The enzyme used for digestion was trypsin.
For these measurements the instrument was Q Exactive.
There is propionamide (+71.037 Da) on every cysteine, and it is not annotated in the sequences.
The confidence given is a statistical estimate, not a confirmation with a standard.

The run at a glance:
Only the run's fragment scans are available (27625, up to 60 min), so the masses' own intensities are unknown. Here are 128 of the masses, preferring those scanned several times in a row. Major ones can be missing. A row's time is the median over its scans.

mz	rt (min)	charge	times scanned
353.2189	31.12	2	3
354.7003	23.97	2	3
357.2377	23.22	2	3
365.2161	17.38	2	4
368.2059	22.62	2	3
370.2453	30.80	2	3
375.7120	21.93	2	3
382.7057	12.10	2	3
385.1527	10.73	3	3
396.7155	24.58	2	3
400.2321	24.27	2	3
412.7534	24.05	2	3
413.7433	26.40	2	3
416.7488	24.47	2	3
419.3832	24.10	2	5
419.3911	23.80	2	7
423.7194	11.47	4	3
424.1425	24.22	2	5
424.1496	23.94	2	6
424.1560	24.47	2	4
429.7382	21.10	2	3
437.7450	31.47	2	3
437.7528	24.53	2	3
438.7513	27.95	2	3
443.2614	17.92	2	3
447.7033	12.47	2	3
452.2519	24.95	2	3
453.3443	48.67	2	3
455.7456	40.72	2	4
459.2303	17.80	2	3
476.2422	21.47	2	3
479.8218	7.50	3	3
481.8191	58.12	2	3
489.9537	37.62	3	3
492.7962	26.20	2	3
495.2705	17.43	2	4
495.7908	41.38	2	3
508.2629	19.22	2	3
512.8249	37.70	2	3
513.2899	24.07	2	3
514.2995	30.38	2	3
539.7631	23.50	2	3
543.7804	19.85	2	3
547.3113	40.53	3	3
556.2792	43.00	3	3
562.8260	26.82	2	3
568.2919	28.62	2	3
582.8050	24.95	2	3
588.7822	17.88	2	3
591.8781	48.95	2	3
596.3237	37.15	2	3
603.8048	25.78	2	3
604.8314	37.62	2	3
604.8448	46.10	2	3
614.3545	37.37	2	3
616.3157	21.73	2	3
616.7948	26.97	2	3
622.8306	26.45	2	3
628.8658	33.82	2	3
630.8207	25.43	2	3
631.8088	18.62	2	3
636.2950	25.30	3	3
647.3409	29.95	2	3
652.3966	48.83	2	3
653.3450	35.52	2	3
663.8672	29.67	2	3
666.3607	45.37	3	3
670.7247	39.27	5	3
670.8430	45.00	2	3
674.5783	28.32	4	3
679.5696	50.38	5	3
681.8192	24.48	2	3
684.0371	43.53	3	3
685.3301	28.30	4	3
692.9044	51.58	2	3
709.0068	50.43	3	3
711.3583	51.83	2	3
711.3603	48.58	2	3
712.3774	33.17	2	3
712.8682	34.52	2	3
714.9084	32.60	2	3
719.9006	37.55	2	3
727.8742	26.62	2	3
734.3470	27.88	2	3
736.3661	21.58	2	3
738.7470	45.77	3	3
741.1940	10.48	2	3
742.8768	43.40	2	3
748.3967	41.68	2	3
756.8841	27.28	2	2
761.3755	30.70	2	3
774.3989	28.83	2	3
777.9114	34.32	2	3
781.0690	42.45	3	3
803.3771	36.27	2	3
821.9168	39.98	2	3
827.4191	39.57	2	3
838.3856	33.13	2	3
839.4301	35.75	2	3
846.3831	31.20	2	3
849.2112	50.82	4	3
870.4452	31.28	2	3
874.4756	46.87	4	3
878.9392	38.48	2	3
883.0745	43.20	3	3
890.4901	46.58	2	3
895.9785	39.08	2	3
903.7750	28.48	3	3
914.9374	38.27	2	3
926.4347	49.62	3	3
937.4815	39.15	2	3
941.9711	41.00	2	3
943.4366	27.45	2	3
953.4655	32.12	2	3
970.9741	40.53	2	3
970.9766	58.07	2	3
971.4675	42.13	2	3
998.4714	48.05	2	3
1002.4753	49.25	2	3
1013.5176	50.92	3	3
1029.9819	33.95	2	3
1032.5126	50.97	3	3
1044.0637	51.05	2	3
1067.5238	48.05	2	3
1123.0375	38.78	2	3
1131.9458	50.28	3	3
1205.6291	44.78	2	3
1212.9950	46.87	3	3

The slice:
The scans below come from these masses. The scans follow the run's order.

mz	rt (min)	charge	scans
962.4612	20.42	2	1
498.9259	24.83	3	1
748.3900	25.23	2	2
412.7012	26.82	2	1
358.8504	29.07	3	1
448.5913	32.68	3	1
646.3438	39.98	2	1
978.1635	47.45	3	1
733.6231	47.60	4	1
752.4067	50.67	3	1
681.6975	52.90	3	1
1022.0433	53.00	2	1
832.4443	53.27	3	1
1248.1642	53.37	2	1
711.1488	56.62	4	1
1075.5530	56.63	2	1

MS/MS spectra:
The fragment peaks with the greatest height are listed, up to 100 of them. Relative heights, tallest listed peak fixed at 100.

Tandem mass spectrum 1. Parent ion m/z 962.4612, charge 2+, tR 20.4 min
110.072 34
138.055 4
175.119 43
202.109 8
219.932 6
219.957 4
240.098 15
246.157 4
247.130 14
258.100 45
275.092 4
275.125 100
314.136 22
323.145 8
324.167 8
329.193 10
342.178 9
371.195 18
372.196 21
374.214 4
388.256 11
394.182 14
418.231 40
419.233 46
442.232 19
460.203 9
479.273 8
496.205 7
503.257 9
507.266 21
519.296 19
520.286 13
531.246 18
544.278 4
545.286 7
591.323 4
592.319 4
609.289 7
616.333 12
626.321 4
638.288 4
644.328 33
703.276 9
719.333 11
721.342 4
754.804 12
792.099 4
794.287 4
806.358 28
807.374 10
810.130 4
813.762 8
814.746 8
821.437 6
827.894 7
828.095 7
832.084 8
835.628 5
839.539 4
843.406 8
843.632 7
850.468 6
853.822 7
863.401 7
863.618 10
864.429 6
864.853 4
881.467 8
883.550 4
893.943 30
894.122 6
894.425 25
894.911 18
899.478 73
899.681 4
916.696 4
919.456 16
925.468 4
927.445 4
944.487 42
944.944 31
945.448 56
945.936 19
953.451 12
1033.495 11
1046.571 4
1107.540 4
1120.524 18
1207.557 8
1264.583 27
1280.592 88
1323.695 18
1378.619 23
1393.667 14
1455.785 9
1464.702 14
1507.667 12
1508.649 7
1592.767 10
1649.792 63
Hits:
1. HHGGAALPSSSVNAAYNDR, probability 90%
Fragment ions:
m/z 110.07: immonium H
m/z 175.12: y1
m/z 247.13: a2
m/z 275.13: b2
m/z 314.14: b3-H2O
m/z 323.15: HGGA internal
m/z 460.20: b5
m/z 531.25: b6
m/z 616.33: a7
m/z 626.32: b7-H2O
m/z 638.29: y5
m/z 644.33: b7
m/z 806.36: y7-NH3
m/z 893.94: y18(2+)
m/z 953.45: precursor-H2O(2+)
m/z 1280.59: y12
m/z 1393.67: y13
m/z 1464.70: y14
m/z 1592.77: y16
m/z 1649.79: y17

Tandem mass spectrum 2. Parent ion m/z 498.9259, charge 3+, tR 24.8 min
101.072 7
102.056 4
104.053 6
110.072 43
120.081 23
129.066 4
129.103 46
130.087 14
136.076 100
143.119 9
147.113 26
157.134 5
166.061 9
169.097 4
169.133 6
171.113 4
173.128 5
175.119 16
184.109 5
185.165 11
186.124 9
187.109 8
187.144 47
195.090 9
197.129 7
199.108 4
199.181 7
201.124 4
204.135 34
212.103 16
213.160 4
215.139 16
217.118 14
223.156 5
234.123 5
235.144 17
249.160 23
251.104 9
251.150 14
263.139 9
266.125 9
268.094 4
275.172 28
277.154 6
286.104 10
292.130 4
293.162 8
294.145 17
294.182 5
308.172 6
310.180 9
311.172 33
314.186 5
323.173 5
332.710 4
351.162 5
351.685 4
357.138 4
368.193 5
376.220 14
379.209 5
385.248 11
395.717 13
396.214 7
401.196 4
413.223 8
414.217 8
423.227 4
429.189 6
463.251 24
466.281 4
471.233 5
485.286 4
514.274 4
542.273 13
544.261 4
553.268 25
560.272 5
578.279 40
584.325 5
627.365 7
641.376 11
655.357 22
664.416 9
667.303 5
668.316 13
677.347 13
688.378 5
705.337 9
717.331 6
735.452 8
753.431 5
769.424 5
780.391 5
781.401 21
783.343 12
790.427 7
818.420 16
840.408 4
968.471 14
Hits:
1. LYIHGAYVDSTAGK, probability 99%
Fragment ions:
m/z 110.07: immonium H
m/z 129.10: y1-H2O
m/z 130.09: y1-NH3
m/z 136.08: immonium Y
m/z 147.11: y1
m/z 186.12: y2-H2O
m/z 187.11: y2-NH3
m/z 204.14: y2
m/z 249.16: a2
m/z 266.13: HGA internal
m/z 275.17: y3
m/z 277.15: b2
m/z 292.13: GAY internal
m/z 308.17: IHG internal
m/z 376.22: y4
m/z 379.21: IHGA internal
m/z 414.22: YIH internal
m/z 429.19: HGAY internal
m/z 463.25: y5
m/z 471.23: YIHG internal
m/z 544.26: y11-H2O(2+)
m/z 553.27: y11(2+)
m/z 560.27: b10(2+)
m/z 578.28: y6
m/z 584.33: b5
m/z 627.37: a6
m/z 655.36: b6
m/z 677.35: y7
m/z 790.43: a7
m/z 818.42: b7
m/z 840.41: y8
m/z 968.47: y10

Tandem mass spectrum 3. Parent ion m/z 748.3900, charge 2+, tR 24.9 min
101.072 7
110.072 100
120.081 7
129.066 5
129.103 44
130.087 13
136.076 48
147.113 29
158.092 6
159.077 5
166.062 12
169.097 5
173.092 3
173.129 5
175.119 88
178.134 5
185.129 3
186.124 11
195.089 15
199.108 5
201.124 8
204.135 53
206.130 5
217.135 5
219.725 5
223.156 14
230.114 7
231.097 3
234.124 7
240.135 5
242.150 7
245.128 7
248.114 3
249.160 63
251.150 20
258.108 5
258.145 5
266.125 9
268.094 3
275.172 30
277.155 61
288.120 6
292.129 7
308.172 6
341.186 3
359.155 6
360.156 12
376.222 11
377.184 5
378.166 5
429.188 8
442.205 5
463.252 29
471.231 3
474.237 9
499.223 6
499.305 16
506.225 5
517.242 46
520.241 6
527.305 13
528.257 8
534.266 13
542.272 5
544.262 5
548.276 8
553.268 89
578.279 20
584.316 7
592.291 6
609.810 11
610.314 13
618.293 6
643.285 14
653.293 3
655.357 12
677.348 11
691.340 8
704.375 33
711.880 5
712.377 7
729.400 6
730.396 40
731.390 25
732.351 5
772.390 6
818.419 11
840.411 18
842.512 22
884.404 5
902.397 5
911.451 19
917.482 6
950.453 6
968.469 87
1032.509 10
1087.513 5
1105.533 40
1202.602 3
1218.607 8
Hits:
1. LYIHGAYVDSTAGK selected as M+1, probability 99%
Fragment ions:
m/z 101.07: GA-CO internal
m/z 110.07: immonium H
m/z 129.07: GA internal
m/z 129.10: y1-H2O
m/z 130.09: y1-NH3
m/z 136.08: immonium Y
m/z 147.11: y1
m/z 173.09: TA internal
m/z 186.12: y2-H2O
m/z 195.09: HG internal
m/z 204.14: y2
m/z 223.16: IH-CO internal
m/z 230.11: TAG internal
m/z 249.16: a2
m/z 251.15: IH internal
m/z 258.15: y3-NH3
m/z 266.13: HGA internal
m/z 275.17: y3
m/z 277.16: b2
m/z 292.13: GAY internal
m/z 308.17: IHG internal
m/z 376.22: y4
m/z 378.17: YVD internal
m/z 429.19: HGAY internal
m/z 463.25: y5
m/z 544.26: y11-H2O(2+)
m/z 553.27: y11(2+)
m/z 578.28: y6
m/z 584.32: b5
m/z 609.81: y12(2+)
m/z 610.31: y12(2+) M+1
m/z 655.36: b6
m/z 677.35: y7
m/z 691.34: y13(2+)
m/z 818.42: b7
m/z 840.41: y8
m/z 911.45: y9
m/z 917.48: b8
m/z 950.45: y10-H2O
m/z 968.47: y10
m/z 1032.51: b9
m/z 1087.51: y11-H2O
m/z 1105.53: y11
m/z 1218.61: y12

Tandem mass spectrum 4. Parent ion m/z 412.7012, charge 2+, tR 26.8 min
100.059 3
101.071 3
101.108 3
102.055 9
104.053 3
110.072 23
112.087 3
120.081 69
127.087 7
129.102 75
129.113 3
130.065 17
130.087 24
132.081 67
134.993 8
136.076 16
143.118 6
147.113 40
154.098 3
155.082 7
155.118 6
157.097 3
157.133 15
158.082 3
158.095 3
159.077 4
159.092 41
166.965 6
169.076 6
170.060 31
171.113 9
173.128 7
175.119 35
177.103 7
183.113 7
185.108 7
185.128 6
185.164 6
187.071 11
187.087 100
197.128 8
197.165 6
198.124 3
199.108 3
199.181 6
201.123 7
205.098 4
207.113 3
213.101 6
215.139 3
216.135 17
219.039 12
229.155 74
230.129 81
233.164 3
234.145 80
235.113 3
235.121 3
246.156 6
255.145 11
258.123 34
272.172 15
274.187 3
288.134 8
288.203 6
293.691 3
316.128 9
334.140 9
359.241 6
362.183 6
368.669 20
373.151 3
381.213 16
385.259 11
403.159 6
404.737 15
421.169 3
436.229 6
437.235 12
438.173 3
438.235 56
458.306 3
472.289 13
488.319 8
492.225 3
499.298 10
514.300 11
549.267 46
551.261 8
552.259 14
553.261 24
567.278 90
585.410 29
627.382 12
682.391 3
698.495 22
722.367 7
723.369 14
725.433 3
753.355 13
Hits:
1. AWEGFSK, probability 99%
Fragment ions:
m/z 101.11: immonium K
m/z 102.06: immonium E
m/z 120.08: immonium F
m/z 129.10: y1-H2O
m/z 130.09: y1-NH3
m/z 147.11: y1
m/z 159.09: immonium W
m/z 216.14: y2-H2O
m/z 230.13: a2
m/z 234.15: y2
m/z 258.12: b2
m/z 316.13: EGF-H2O internal
m/z 334.14: EGF internal
m/z 368.67: y6-NH3(2+)
m/z 373.15: WEG internal
m/z 381.21: y3
m/z 421.17: EGFS internal
m/z 438.24: y4
m/z 549.27: y5-H2O
m/z 567.28: y5
m/z 753.36: y6

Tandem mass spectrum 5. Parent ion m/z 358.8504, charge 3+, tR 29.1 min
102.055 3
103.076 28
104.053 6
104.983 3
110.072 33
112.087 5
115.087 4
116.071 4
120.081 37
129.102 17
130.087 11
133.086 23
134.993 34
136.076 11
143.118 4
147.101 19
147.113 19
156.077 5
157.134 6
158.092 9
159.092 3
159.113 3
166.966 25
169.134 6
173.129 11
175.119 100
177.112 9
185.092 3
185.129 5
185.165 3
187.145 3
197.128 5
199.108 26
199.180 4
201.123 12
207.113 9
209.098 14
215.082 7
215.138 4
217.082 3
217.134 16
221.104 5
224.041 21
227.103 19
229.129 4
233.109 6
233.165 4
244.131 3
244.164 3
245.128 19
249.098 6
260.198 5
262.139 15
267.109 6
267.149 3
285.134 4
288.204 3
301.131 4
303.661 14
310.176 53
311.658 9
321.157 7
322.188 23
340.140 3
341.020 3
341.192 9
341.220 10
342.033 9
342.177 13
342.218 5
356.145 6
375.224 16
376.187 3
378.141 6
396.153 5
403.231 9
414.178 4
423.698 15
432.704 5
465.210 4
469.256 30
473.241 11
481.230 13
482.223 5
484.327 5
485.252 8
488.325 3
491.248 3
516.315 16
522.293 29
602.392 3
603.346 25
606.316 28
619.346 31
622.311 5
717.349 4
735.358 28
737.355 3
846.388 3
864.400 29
Hits:
1. LPEEHFFR, probability 99%
Fragment ions:
m/z 102.06: immonium E
m/z 110.07: immonium H
m/z 112.09: immonium R-NH3
m/z 120.08: immonium F
m/z 158.09: y1-NH3
m/z 175.12: y1
m/z 303.66: y4(2+)
m/z 321.16: y7(3+)
m/z 322.19: y2
m/z 356.15: PEE internal
m/z 378.14: EEH-H2O internal
m/z 396.15: EEH internal
m/z 414.18: EHF internal
m/z 423.70: y6-H2O(2+)
m/z 432.70: y6(2+)
m/z 469.26: y3
m/z 481.23: y7(2+)
m/z 606.32: y4
m/z 717.35: y5-H2O
m/z 735.36: y5
m/z 846.39: y6-H2O
m/z 864.40: y6

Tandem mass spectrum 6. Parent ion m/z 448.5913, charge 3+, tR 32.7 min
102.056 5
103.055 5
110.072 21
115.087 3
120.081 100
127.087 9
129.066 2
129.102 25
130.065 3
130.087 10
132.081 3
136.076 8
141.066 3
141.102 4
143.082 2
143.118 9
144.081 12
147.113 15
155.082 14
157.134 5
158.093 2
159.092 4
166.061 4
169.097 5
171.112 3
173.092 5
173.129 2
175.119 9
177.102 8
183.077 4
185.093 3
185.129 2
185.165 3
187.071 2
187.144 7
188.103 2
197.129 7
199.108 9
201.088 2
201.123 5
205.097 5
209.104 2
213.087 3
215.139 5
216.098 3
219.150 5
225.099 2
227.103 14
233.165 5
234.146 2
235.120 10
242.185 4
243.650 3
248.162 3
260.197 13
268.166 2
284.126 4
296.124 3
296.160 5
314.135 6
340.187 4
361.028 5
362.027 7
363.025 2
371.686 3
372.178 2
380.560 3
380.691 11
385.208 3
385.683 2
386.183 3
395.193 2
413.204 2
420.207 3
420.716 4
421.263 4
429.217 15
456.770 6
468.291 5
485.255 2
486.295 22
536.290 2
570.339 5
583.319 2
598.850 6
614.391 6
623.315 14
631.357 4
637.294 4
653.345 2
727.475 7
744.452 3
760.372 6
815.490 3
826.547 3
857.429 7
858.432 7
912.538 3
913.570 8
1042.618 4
Hits:
1. FGPESVLKPELK, probability 99%
Fragment ions:
m/z 102.06: immonium E
m/z 120.08: immonium F
m/z 129.10: y1-H2O
m/z 130.09: y1-NH3
m/z 147.11: y1
m/z 177.10: a2
m/z 205.10: b2
m/z 242.19: y2-H2O
m/z 243.65: y4(2+)
m/z 260.20: y2
m/z 284.13: GPE internal
m/z 296.12: PES-H2O internal
m/z 314.14: PES internal
m/z 340.19: PEL internal
m/z 380.56: y10(3+)
m/z 413.20: PESV internal
m/z 486.30: y4
m/z 570.34: y10(2+)
m/z 598.85: y11(2+)
m/z 614.39: y5
m/z 727.48: y6
m/z 826.55: y7
m/z 913.57: y8
m/z 1042.62: y9

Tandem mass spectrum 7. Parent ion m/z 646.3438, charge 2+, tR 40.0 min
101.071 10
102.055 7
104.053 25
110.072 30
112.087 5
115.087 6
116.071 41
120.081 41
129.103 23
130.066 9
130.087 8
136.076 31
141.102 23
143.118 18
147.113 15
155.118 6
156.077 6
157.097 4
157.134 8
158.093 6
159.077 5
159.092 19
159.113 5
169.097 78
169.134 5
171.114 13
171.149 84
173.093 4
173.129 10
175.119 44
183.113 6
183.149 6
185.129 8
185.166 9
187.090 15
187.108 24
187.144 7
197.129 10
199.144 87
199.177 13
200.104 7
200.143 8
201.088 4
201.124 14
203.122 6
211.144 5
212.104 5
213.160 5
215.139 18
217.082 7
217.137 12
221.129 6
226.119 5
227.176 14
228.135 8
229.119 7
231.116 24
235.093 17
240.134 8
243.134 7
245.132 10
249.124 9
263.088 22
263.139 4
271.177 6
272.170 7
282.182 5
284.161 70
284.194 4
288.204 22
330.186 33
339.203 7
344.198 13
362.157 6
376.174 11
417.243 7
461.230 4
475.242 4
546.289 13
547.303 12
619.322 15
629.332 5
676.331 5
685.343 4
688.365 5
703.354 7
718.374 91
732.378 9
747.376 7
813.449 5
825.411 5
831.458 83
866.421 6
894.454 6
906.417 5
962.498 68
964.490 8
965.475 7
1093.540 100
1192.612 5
Hits:
1. VVMMLATEELR, probability 99%
Fragment ions:
m/z 102.06: immonium E
m/z 104.05: immonium M
m/z 112.09: immonium R-NH3
m/z 157.13: LA-CO internal
m/z 158.09: y1-NH3
m/z 171.15: a2
m/z 173.09: AT internal
m/z 175.12: y1
m/z 185.13: LA internal
m/z 199.14: b2
m/z 203.12: VM-CO internal
m/z 215.14: EL-CO internal
m/z 217.14: ML-CO internal
m/z 231.12: VM internal
m/z 235.09: MM-CO internal
m/z 243.13: EL internal
m/z 245.13: ML internal
m/z 263.09: MM internal
m/z 271.18: y2-NH3
m/z 288.20: y2
m/z 330.19: b3
m/z 362.16: VMM internal
m/z 376.17: MML internal
m/z 417.24: y3
m/z 461.23: b4
m/z 475.24: VMML internal
m/z 546.29: y4
m/z 629.33: y5-H2O
m/z 718.37: y6
m/z 813.45: y7-H2O
m/z 831.46: y7
m/z 962.50: y8
m/z 1093.54: y9
m/z 1192.61: y10

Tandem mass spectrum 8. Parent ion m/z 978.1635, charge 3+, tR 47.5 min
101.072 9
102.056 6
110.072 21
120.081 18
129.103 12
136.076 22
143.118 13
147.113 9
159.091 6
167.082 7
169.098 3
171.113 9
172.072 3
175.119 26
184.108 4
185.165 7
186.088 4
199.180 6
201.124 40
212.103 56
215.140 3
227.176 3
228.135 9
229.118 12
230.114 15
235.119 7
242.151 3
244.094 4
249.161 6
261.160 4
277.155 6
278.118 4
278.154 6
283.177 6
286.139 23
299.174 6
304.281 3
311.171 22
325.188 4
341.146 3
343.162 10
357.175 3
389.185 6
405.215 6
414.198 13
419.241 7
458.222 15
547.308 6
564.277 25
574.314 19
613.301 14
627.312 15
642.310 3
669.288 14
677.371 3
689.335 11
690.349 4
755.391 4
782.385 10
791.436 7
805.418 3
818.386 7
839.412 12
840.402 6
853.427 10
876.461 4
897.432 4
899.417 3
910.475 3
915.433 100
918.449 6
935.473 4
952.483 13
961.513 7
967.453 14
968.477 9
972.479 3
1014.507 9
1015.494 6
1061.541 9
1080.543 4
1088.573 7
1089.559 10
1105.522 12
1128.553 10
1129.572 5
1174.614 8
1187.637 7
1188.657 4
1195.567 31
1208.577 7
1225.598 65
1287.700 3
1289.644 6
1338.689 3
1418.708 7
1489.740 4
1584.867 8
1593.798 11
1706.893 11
Hits:
1. GLDIDQLPHVVNYELPNVPEDYVHR selected as M+1, probability 99%
Fragment ions:
m/z 101.07: immonium Q
m/z 102.06: immonium E
m/z 110.07: immonium H
m/z 136.08: immonium Y
m/z 143.12: a2
m/z 171.11: b2
m/z 175.12: y1
m/z 286.14: b3
m/z 311.17: PNV internal
m/z 325.19: LPN internal
m/z 357.18: IDQ internal
m/z 458.22: y7(2+)
m/z 574.31: y4
m/z 613.30: y10(2+)
m/z 642.31: b6
m/z 689.34: y5
m/z 755.39: b7
m/z 818.39: y6
m/z 897.43: y7-H2O
m/z 915.43: y7
m/z 972.48: b9-NH3
m/z 1014.51: y8
m/z 1080.54: y18-NH3(2+)
m/z 1088.57: b10
m/z 1128.55: y9
m/z 1187.64: b11
m/z 1208.58: y10-NH3
m/z 1225.60: y10
m/z 1338.69: y11
m/z 1593.80: b14
m/z 1706.89: b15

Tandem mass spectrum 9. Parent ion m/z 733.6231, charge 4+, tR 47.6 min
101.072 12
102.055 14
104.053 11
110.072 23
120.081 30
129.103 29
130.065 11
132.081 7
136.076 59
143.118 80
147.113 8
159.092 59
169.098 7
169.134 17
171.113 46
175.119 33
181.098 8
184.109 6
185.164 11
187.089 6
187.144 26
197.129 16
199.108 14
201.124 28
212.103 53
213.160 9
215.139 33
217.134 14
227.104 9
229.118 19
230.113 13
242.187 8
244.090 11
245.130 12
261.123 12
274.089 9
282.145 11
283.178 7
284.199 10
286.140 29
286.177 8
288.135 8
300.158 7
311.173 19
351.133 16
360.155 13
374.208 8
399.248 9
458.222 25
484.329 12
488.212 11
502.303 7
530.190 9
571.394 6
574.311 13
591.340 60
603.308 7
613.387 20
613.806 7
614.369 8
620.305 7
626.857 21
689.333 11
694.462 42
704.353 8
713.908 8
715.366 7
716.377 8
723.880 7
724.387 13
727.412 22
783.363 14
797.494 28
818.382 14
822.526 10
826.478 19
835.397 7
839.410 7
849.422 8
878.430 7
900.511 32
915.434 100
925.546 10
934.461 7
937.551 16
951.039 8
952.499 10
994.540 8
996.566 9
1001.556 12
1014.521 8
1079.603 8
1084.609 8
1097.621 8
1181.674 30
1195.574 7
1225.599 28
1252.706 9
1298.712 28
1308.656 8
Hits:
1. GLDIDQLPHVVNYELPNVPEDYVHR, probability 90%
Fragment ions:
m/z 101.07: immonium Q
m/z 102.06: immonium E
m/z 110.07: immonium H
m/z 136.08: immonium Y
m/z 143.12: a2
m/z 171.11: b2
m/z 175.12: y1
m/z 286.14: b3
m/z 311.17: PNV internal
m/z 458.22: y7(2+)
m/z 574.31: y4
m/z 689.33: y5
m/z 723.88: b13-H2O(2+)
m/z 818.38: y6
m/z 915.43: y7
m/z 1225.60: y10

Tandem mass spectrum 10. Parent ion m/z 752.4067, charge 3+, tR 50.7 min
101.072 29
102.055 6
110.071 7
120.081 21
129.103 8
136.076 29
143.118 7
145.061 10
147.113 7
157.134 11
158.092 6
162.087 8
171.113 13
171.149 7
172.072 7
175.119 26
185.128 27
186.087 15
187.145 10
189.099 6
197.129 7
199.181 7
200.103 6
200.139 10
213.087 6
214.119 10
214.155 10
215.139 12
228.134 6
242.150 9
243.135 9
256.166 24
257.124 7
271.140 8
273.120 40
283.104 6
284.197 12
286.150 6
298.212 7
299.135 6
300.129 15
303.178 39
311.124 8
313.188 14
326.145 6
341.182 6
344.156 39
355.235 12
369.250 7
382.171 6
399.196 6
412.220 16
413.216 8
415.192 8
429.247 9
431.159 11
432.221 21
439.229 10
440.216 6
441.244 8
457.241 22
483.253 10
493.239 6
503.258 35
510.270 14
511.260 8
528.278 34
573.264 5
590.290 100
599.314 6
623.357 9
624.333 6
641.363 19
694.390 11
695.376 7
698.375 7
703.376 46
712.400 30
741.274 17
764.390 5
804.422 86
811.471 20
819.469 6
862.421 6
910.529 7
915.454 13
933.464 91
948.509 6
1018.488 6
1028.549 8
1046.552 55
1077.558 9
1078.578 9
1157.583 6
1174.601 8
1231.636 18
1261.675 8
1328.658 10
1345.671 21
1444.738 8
Hits:
1. SGQALALAVVNGQLETLSAEQR, probability 99%
Fragment ions:
m/z 101.07: immonium Q
m/z 102.06: immonium E
m/z 143.12: AV-CO internal
m/z 145.06: b2
m/z 157.13: AL-CO internal
m/z 158.09: y1-NH3
m/z 171.11: AV internal
m/z 172.07: NG internal
m/z 175.12: y1
m/z 185.13: AL internal
m/z 186.09: GQ internal
m/z 187.15: TL-CO internal
m/z 197.13: TL-H2O internal
m/z 200.10: QA internal
m/z 214.12: VN internal
m/z 215.14: TL internal
m/z 243.14: LE internal
m/z 256.17: ALA internal
m/z 257.12: GQA internal
m/z 271.14: VNG internal
m/z 273.12: b3
m/z 284.20: LAV internal
m/z 286.15: y2-NH3
m/z 298.21: LAL internal
m/z 300.13: NGQ internal
m/z 303.18: y2
m/z 326.15: b4-H2O
m/z 344.16: b4
m/z 355.24: ALAV internal
m/z 369.25: ALAL internal
m/z 399.20: VNGQ internal
m/z 413.22: NGQL internal
m/z 415.19: y3-NH3
m/z 429.25: a5
m/z 432.22: y3
m/z 439.23: b5-H2O
m/z 440.22: b5-NH3
m/z 457.24: b5
m/z 503.26: y4
m/z 510.27: b6-H2O
m/z 528.28: b6
m/z 573.26: y5-NH3
m/z 590.29: y5
m/z 623.36: b7-H2O
m/z 624.33: b7-NH3
m/z 641.36: b7
m/z 694.39: b8-H2O
m/z 695.38: b8-NH3
m/z 703.38: y6
m/z 712.40: b8
m/z 804.42: y7
m/z 811.47: b9
m/z 910.53: b10
m/z 915.45: y8-H2O
m/z 933.46: y8
m/z 1046.55: y9
m/z 1157.58: y10-NH3
m/z 1174.60: y10
m/z 1231.64: y11
m/z 1345.67: y12
m/z 1444.74: y13
Further peaks fit a co-eluting peptide: QLAIEEGDLVLFR (2+, m/z 751.92): b2 242.15, b3 313.19, y7 819.47, y9 1077.56, y11 1261.68

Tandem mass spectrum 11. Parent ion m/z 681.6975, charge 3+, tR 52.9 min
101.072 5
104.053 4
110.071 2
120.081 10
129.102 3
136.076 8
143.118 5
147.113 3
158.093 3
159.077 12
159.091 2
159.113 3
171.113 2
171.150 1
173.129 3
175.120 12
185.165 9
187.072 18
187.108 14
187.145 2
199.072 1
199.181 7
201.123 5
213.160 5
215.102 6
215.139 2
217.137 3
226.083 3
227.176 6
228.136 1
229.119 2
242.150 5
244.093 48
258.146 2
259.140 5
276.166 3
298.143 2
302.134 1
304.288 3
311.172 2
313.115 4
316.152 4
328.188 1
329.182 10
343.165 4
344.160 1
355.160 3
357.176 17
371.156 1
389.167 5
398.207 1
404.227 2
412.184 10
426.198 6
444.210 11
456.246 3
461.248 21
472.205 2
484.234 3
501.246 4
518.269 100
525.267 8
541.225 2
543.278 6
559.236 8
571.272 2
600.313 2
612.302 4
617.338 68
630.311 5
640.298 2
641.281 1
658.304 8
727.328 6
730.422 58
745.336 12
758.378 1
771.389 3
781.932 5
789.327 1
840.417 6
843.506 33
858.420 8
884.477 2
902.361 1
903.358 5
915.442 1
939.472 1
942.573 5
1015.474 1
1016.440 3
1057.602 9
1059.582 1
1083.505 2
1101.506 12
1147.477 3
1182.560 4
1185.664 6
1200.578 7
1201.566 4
Hits:
1. DAGLSVSDIQDVILVGGQTR, probability 99%
Fragment ions:
m/z 101.07: immonium Q
m/z 143.12: GL-CO internal
m/z 158.09: y1-NH3
m/z 159.08: a2
m/z 159.11: SV-CO internal
m/z 171.11: GL internal
m/z 173.13: LS-CO internal
m/z 175.12: y1
m/z 185.17: VI-CO internal
m/z 187.07: b2
m/z 187.11: SV internal
m/z 199.18: IL-CO internal
m/z 201.12: LS internal
m/z 213.16: VI internal
m/z 215.10: DV internal
m/z 226.08: b3-H2O
m/z 227.18: IL internal
m/z 229.12: DI internal
m/z 242.15: IQ internal
m/z 244.09: b3
m/z 258.15: GLS internal
m/z 259.14: y2-NH3
m/z 276.17: y2
m/z 302.13: VSD internal
m/z 316.15: SDI internal
m/z 328.19: DVI internal
m/z 329.18: a4
m/z 343.17: QDV internal
m/z 344.16: GGQT internal
m/z 357.18: b4
m/z 389.17: SVSD internal
m/z 404.23: y3
m/z 426.20: b5-H2O
m/z 444.21: b5
m/z 456.25: IQDV internal
m/z 461.25: y4
m/z 472.21: DIQD internal
m/z 501.25: y5-NH3
m/z 518.27: y5
m/z 525.27: b6-H2O
m/z 543.28: b6
m/z 600.31: y6-NH3
m/z 612.30: b7-H2O
m/z 617.34: y6
m/z 630.31: b7
m/z 727.33: b8-H2O
m/z 730.42: y7
m/z 745.34: b8
m/z 840.42: b9-H2O
m/z 843.51: y8
m/z 858.42: b9
m/z 942.57: y9
m/z 1057.60: y10
m/z 1083.51: b11-H2O
m/z 1101.51: b11
m/z 1182.56: b12-H2O
m/z 1185.66: y11
m/z 1200.58: b12

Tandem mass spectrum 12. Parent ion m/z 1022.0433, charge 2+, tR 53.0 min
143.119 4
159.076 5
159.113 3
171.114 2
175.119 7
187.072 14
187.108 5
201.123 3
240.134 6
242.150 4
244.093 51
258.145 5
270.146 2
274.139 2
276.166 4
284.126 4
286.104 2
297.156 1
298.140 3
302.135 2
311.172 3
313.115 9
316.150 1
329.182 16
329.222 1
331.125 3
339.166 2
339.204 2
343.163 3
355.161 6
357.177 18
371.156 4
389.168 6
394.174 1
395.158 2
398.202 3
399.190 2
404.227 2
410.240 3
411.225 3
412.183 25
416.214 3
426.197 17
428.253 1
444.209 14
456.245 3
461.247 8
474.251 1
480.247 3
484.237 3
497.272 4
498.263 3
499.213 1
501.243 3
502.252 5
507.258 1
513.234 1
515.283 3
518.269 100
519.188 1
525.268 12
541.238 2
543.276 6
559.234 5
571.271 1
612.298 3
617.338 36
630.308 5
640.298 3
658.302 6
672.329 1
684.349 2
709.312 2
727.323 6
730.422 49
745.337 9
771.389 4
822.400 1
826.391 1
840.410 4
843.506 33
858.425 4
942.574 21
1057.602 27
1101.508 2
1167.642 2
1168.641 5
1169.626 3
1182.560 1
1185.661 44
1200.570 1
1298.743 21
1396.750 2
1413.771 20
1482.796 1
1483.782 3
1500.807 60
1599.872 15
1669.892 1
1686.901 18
The same neutral mass as scan 11, at another charge and at about the same time. The peaks in common include that scan's y4, y5, y6, y7, y8, y9, y10 and y11.
Hits:
1. DAGLSVSDIQDVILVGGQTR, probability 99%
Fragment ions:
m/z 143.12: GL-CO internal
m/z 159.08: a2
m/z 159.11: SV-CO internal
m/z 171.11: GL internal
m/z 175.12: y1
m/z 187.07: b2
m/z 187.11: SV internal
m/z 201.12: LS internal
m/z 240.13: GLS-H2O internal
m/z 242.15: IQ internal
m/z 244.09: b3
m/z 258.15: GLS internal
m/z 274.14: SVS internal
m/z 276.17: y2
m/z 284.13: VSD-H2O internal
m/z 298.14: SDI-H2O internal
m/z 302.14: VSD internal
m/z 316.15: SDI internal
m/z 329.18: a4
m/z 339.17: b4-H2O
m/z 343.16: QDV internal
m/z 357.18: b4
m/z 389.17: SVSD internal
m/z 404.23: y3
m/z 416.21: a5
m/z 426.20: b5-H2O
m/z 444.21: b5
m/z 456.25: IQDV internal
m/z 461.25: y4
m/z 501.24: y5-NH3
m/z 515.28: a6
m/z 518.27: y5
m/z 525.27: b6-H2O
m/z 543.28: b6
m/z 612.30: b7-H2O
m/z 617.34: y6
m/z 630.31: b7
m/z 727.32: b8-H2O
m/z 730.42: y7
m/z 745.34: b8
m/z 840.41: b9-H2O
m/z 843.51: y8
m/z 858.43: b9
m/z 942.57: y9
m/z 1057.60: y10
m/z 1101.51: b11
m/z 1167.64: y11-H2O
m/z 1168.64: y11-NH3
m/z 1182.56: b12-H2O
m/z 1185.66: y11
m/z 1200.57: b12
m/z 1298.74: y12
m/z 1396.75: y13-NH3
m/z 1413.77: y13
m/z 1482.80: y14-H2O
m/z 1483.78: y14-NH3
m/z 1500.81: y14
m/z 1599.87: y15
m/z 1669.89: y16-NH3
m/z 1686.90: y16

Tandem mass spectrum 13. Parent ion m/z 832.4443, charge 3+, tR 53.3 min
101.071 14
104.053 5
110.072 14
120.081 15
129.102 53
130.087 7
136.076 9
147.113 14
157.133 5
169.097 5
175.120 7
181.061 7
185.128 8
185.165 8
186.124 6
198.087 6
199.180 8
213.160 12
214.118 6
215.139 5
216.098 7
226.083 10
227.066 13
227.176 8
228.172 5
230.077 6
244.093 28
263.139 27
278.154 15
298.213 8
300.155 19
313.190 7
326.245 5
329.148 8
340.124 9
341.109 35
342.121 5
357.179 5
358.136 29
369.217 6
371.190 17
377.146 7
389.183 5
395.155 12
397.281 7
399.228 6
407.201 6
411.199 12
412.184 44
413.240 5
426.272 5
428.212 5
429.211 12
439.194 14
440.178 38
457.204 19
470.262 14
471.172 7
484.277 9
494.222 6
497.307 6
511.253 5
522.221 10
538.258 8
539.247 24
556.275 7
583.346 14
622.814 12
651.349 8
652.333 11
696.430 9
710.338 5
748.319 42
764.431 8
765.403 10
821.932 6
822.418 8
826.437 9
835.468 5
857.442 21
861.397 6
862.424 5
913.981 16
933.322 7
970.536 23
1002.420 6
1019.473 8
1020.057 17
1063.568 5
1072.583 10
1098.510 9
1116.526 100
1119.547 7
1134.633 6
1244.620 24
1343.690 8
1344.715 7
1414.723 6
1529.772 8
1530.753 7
Hits:
1. QDNVVLIALDAVKPGTLPEDEMK, probability 99%
Fragment ions:
m/z 101.07: a1
m/z 104.05: immonium M
m/z 129.10: y1-H2O
m/z 130.09: y1-NH3
m/z 147.11: y1
m/z 157.13: IA-CO internal
m/z 185.13: IA internal
m/z 185.17: VL-CO internal
m/z 186.12: NV-CO internal
m/z 199.18: LI-CO internal
m/z 213.16: VL internal
m/z 214.12: NV internal
m/z 215.14: TL internal
m/z 216.10: a2
m/z 226.08: b2-H2O
m/z 227.07: b2-NH3
m/z 227.18: LI internal
m/z 228.17: VK internal
m/z 230.08: DN internal
m/z 244.09: b2
m/z 278.15: y2
m/z 298.21: LIA internal
m/z 300.16: ALD internal
m/z 313.19: NVV internal
m/z 326.25: VLI internal
m/z 329.15: DNV internal
m/z 340.12: b3-H2O
m/z 341.11: b3-NH3
m/z 358.14: b3
m/z 371.19: ALDA internal
m/z 389.18: y3-H2O
m/z 397.28: VLIA internal
m/z 407.20: y3
m/z 413.24: IALD internal
m/z 426.27: NVVL internal
m/z 428.21: DNVV internal
m/z 429.21: a4
m/z 439.19: b4-H2O
m/z 440.18: b4-NH3
m/z 457.20: b4
m/z 471.17: PEDE internal
m/z 522.22: y4
m/z 538.26: b5-H2O
m/z 539.25: b5-NH3
m/z 556.28: b5
m/z 622.81: y11(2+)
m/z 651.35: b6-H2O
m/z 652.33: b6-NH3
m/z 748.32: y6
m/z 764.43: b7-H2O
m/z 821.93: y15(2+)
m/z 826.44: precursor-H2O(3+)
m/z 835.47: b8-H2O
m/z 857.44: y16(2+)
m/z 861.40: y7
m/z 913.98: y17(2+)
m/z 970.54: y18(2+)
m/z 1019.47: y9
m/z 1020.06: y19(2+)
m/z 1063.57: b10-H2O
m/z 1098.51: y10-H2O
m/z 1116.53: y10
m/z 1244.62: y11
m/z 1343.69: y12
m/z 1414.72: y13

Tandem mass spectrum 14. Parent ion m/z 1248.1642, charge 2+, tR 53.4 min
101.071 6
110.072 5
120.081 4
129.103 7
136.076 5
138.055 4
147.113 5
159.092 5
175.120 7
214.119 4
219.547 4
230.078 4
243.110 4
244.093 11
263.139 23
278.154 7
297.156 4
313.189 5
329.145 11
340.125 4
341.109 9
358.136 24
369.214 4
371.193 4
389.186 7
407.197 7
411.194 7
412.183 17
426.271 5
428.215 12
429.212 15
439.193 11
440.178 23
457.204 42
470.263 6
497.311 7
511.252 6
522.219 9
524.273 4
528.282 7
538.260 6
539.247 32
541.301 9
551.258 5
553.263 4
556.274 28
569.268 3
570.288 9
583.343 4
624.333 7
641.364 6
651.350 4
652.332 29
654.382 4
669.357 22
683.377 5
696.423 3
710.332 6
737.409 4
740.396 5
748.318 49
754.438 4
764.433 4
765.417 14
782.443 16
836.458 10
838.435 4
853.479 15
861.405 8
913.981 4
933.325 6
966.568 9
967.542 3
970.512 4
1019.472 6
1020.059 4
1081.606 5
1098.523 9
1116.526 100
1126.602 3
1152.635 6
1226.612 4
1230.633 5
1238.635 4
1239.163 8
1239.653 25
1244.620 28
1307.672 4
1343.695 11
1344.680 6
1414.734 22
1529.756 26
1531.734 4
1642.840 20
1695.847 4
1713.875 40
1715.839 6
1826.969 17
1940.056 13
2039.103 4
Same neutral mass as scan 13, in a different charge state and at about the same time. Recurring here: that scan's y7, y9, y10, y11, y12, y13, y17(2+) and y19(2+).
Hits:
1. QDNVVLIALDAVKPGTLPEDEMK, probability 99%
Fragment ions:
m/z 101.07: a1
m/z 129.10: y1-H2O
m/z 147.11: y1
m/z 214.12: NV internal
m/z 230.08: DN internal
m/z 244.09: b2
m/z 278.15: y2
m/z 313.19: NVV internal
m/z 329.15: DNV internal
m/z 340.13: b3-H2O
m/z 341.11: b3-NH3
m/z 358.14: b3
m/z 369.21: PGTL internal
m/z 371.19: ALDA internal
m/z 389.19: y3-H2O
m/z 407.20: y3
m/z 426.27: NVVL internal
m/z 428.22: DNVV internal
m/z 429.21: a4
m/z 439.19: b4-H2O
m/z 440.18: b4-NH3
m/z 457.20: b4
m/z 522.22: y4
m/z 528.28: a5
m/z 538.26: b5-H2O
m/z 539.25: b5-NH3
m/z 556.27: b5
m/z 641.36: a6
m/z 651.35: b6-H2O
m/z 652.33: b6-NH3
m/z 669.36: b6
m/z 748.32: y6
m/z 764.43: b7-H2O
m/z 765.42: b7-NH3
m/z 782.44: b7
m/z 836.46: b8-NH3
m/z 853.48: b8
m/z 861.41: y7
m/z 913.98: y17(2+)
m/z 966.57: b9
m/z 1019.47: y9
m/z 1020.06: y19(2+)
m/z 1098.52: y10-H2O
m/z 1116.53: y10
m/z 1152.64: b11
m/z 1226.61: y11-H2O
m/z 1239.16: precursor-H2O(2+)
m/z 1239.65: precursor-NH3(2+)
m/z 1244.62: y11
m/z 1343.70: y12
m/z 1414.73: y13
m/z 1529.76: y14
m/z 1642.84: y15
m/z 1713.88: y16
m/z 1826.97: y17
m/z 1940.06: y18
m/z 2039.10: y19

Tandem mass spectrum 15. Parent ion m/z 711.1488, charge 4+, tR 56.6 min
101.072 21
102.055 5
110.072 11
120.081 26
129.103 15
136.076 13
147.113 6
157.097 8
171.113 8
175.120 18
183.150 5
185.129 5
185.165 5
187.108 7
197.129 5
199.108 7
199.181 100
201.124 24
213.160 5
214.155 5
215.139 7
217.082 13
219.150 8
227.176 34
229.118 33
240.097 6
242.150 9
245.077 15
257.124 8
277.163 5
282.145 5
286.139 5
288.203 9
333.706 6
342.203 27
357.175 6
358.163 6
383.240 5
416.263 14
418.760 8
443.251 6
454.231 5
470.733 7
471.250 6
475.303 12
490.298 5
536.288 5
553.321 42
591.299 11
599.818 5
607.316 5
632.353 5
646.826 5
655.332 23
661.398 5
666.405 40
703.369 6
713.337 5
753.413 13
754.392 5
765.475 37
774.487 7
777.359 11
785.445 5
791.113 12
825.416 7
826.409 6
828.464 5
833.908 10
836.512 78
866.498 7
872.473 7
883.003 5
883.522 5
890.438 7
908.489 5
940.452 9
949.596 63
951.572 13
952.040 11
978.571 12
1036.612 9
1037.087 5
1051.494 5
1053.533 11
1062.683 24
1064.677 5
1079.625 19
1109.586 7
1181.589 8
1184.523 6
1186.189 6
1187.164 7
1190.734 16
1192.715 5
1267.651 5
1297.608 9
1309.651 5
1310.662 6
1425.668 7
Hits:
1. ILDEPTTGLHFADIQQLLAVLHQLR, probability 99%
Fragment ions:
m/z 101.07: immonium Q
m/z 102.06: immonium E
m/z 110.07: immonium H
m/z 120.08: immonium F
m/z 171.11: GL internal
m/z 175.12: y1
m/z 185.13: LA internal
m/z 185.17: VL-CO internal
m/z 199.11: PT internal
m/z 199.18: a2
m/z 201.12: LD-CO internal
m/z 213.16: VL internal
m/z 214.16: IQ-CO internal
m/z 217.08: DE-CO internal
m/z 227.18: b2
m/z 229.12: LD internal
m/z 242.15: IQ internal
m/z 245.08: DE internal
m/z 257.12: QQ internal
m/z 277.16: y4(2+)
m/z 288.20: y2
m/z 333.71: y5(2+)
m/z 342.20: b3
m/z 357.18: DIQ internal
m/z 358.16: LDE internal
m/z 383.24: y6(2+)
m/z 416.26: y3
m/z 418.76: y7(2+)
m/z 443.25: a4
m/z 471.25: b4
m/z 475.30: y8(2+)
m/z 536.29: y4-NH3
m/z 553.32: y4
m/z 607.32: PTTGLH internal
m/z 666.41: y5
m/z 765.48: y6
m/z 791.11: y21(3+)
m/z 826.41: b15(2+)
m/z 836.51: y7
m/z 872.47: y23(3+)
m/z 883.00: y15(2+)
m/z 890.44: b16(2+)
m/z 949.60: y8
m/z 1062.68: y9
m/z 1190.73: y10

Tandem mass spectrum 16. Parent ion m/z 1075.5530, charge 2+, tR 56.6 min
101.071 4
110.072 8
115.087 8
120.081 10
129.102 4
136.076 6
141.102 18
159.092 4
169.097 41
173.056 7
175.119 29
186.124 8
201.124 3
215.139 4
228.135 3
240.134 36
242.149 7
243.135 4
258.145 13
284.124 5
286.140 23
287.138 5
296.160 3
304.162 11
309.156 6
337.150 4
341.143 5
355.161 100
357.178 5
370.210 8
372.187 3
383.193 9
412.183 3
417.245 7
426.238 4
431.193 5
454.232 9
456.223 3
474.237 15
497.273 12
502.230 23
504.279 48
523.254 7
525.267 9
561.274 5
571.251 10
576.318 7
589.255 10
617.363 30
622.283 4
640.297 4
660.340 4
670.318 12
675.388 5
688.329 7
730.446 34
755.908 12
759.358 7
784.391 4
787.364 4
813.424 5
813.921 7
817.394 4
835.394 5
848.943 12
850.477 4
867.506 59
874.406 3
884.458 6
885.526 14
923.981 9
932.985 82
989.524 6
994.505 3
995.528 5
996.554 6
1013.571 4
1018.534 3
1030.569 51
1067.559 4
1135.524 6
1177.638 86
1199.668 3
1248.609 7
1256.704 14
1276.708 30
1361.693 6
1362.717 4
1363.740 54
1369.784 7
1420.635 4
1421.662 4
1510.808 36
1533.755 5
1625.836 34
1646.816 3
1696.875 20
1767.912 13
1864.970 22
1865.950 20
Hits:
1. DGLPAADFSVFYHLISIER, probability 99%
Fragment ions:
m/z 110.07: immonium H
m/z 120.08: immonium F
m/z 136.08: immonium Y
m/z 141.10: PA-CO internal
m/z 169.10: PA internal
m/z 173.06: b2
m/z 175.12: y1
m/z 201.12: IS internal
m/z 215.14: IE-CO internal
m/z 240.13: PAA internal
m/z 243.14: IE internal
m/z 258.15: a3
m/z 286.14: b3
m/z 287.14: y2-NH3
m/z 304.16: y2
m/z 355.16: PAAD internal
m/z 383.19: b4
m/z 417.25: y3
m/z 426.24: a5
m/z 454.23: b5
m/z 497.27: a6
m/z 502.23: PAADF internal
m/z 504.28: y4
m/z 525.27: b6
m/z 617.36: y5
m/z 622.28: b7-H2O
m/z 640.30: b7
m/z 730.45: y6
m/z 755.91: y12(2+)
m/z 787.36: b8
m/z 813.42: y13(2+)
m/z 813.92: y13(2+) M+1
m/z 848.94: y14(2+)
m/z 850.48: y7-NH3
m/z 867.51: y7
m/z 884.46: y15(2+)
m/z 923.98: b17(2+)
m/z 932.99: y16(2+)
m/z 989.52: y17(2+)
m/z 1030.57: y8
m/z 1177.64: y9
m/z 1276.71: y10
m/z 1363.74: y11
m/z 1510.81: y12
m/z 1625.84: y13
m/z 1646.82: b15
m/z 1696.88: y14
m/z 1767.91: y15
m/z 1864.97: y16

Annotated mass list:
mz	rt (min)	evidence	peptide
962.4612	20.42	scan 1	HHGGAALPSSSVNAAYNDR
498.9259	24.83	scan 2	LYIHGAYVDSTAGK
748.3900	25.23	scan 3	LYIHGAYVDSTAGK selected as M+1
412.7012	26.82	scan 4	AWEGFSK
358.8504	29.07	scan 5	LPEEHFFR
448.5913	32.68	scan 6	FGPESVLKPELK
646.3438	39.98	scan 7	VVMMLATEELR
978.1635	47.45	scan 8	GLDIDQLPHVVNYELPNVPEDYVHR selected as M+1
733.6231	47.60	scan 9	GLDIDQLPHVVNYELPNVPEDYVHR
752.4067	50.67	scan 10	SGQALALAVVNGQLETLSAEQR
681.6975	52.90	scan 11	DAGLSVSDIQDVILVGGQTR
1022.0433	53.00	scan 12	DAGLSVSDIQDVILVGGQTR
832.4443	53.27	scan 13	QDNVVLIALDAVKPGTLPEDEMK
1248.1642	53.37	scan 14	QDNVVLIALDAVKPGTLPEDEMK
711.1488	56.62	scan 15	ILDEPTTGLHFADIQQLLAVLHQLR
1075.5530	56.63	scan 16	DGLPAADFSVFYHLISIER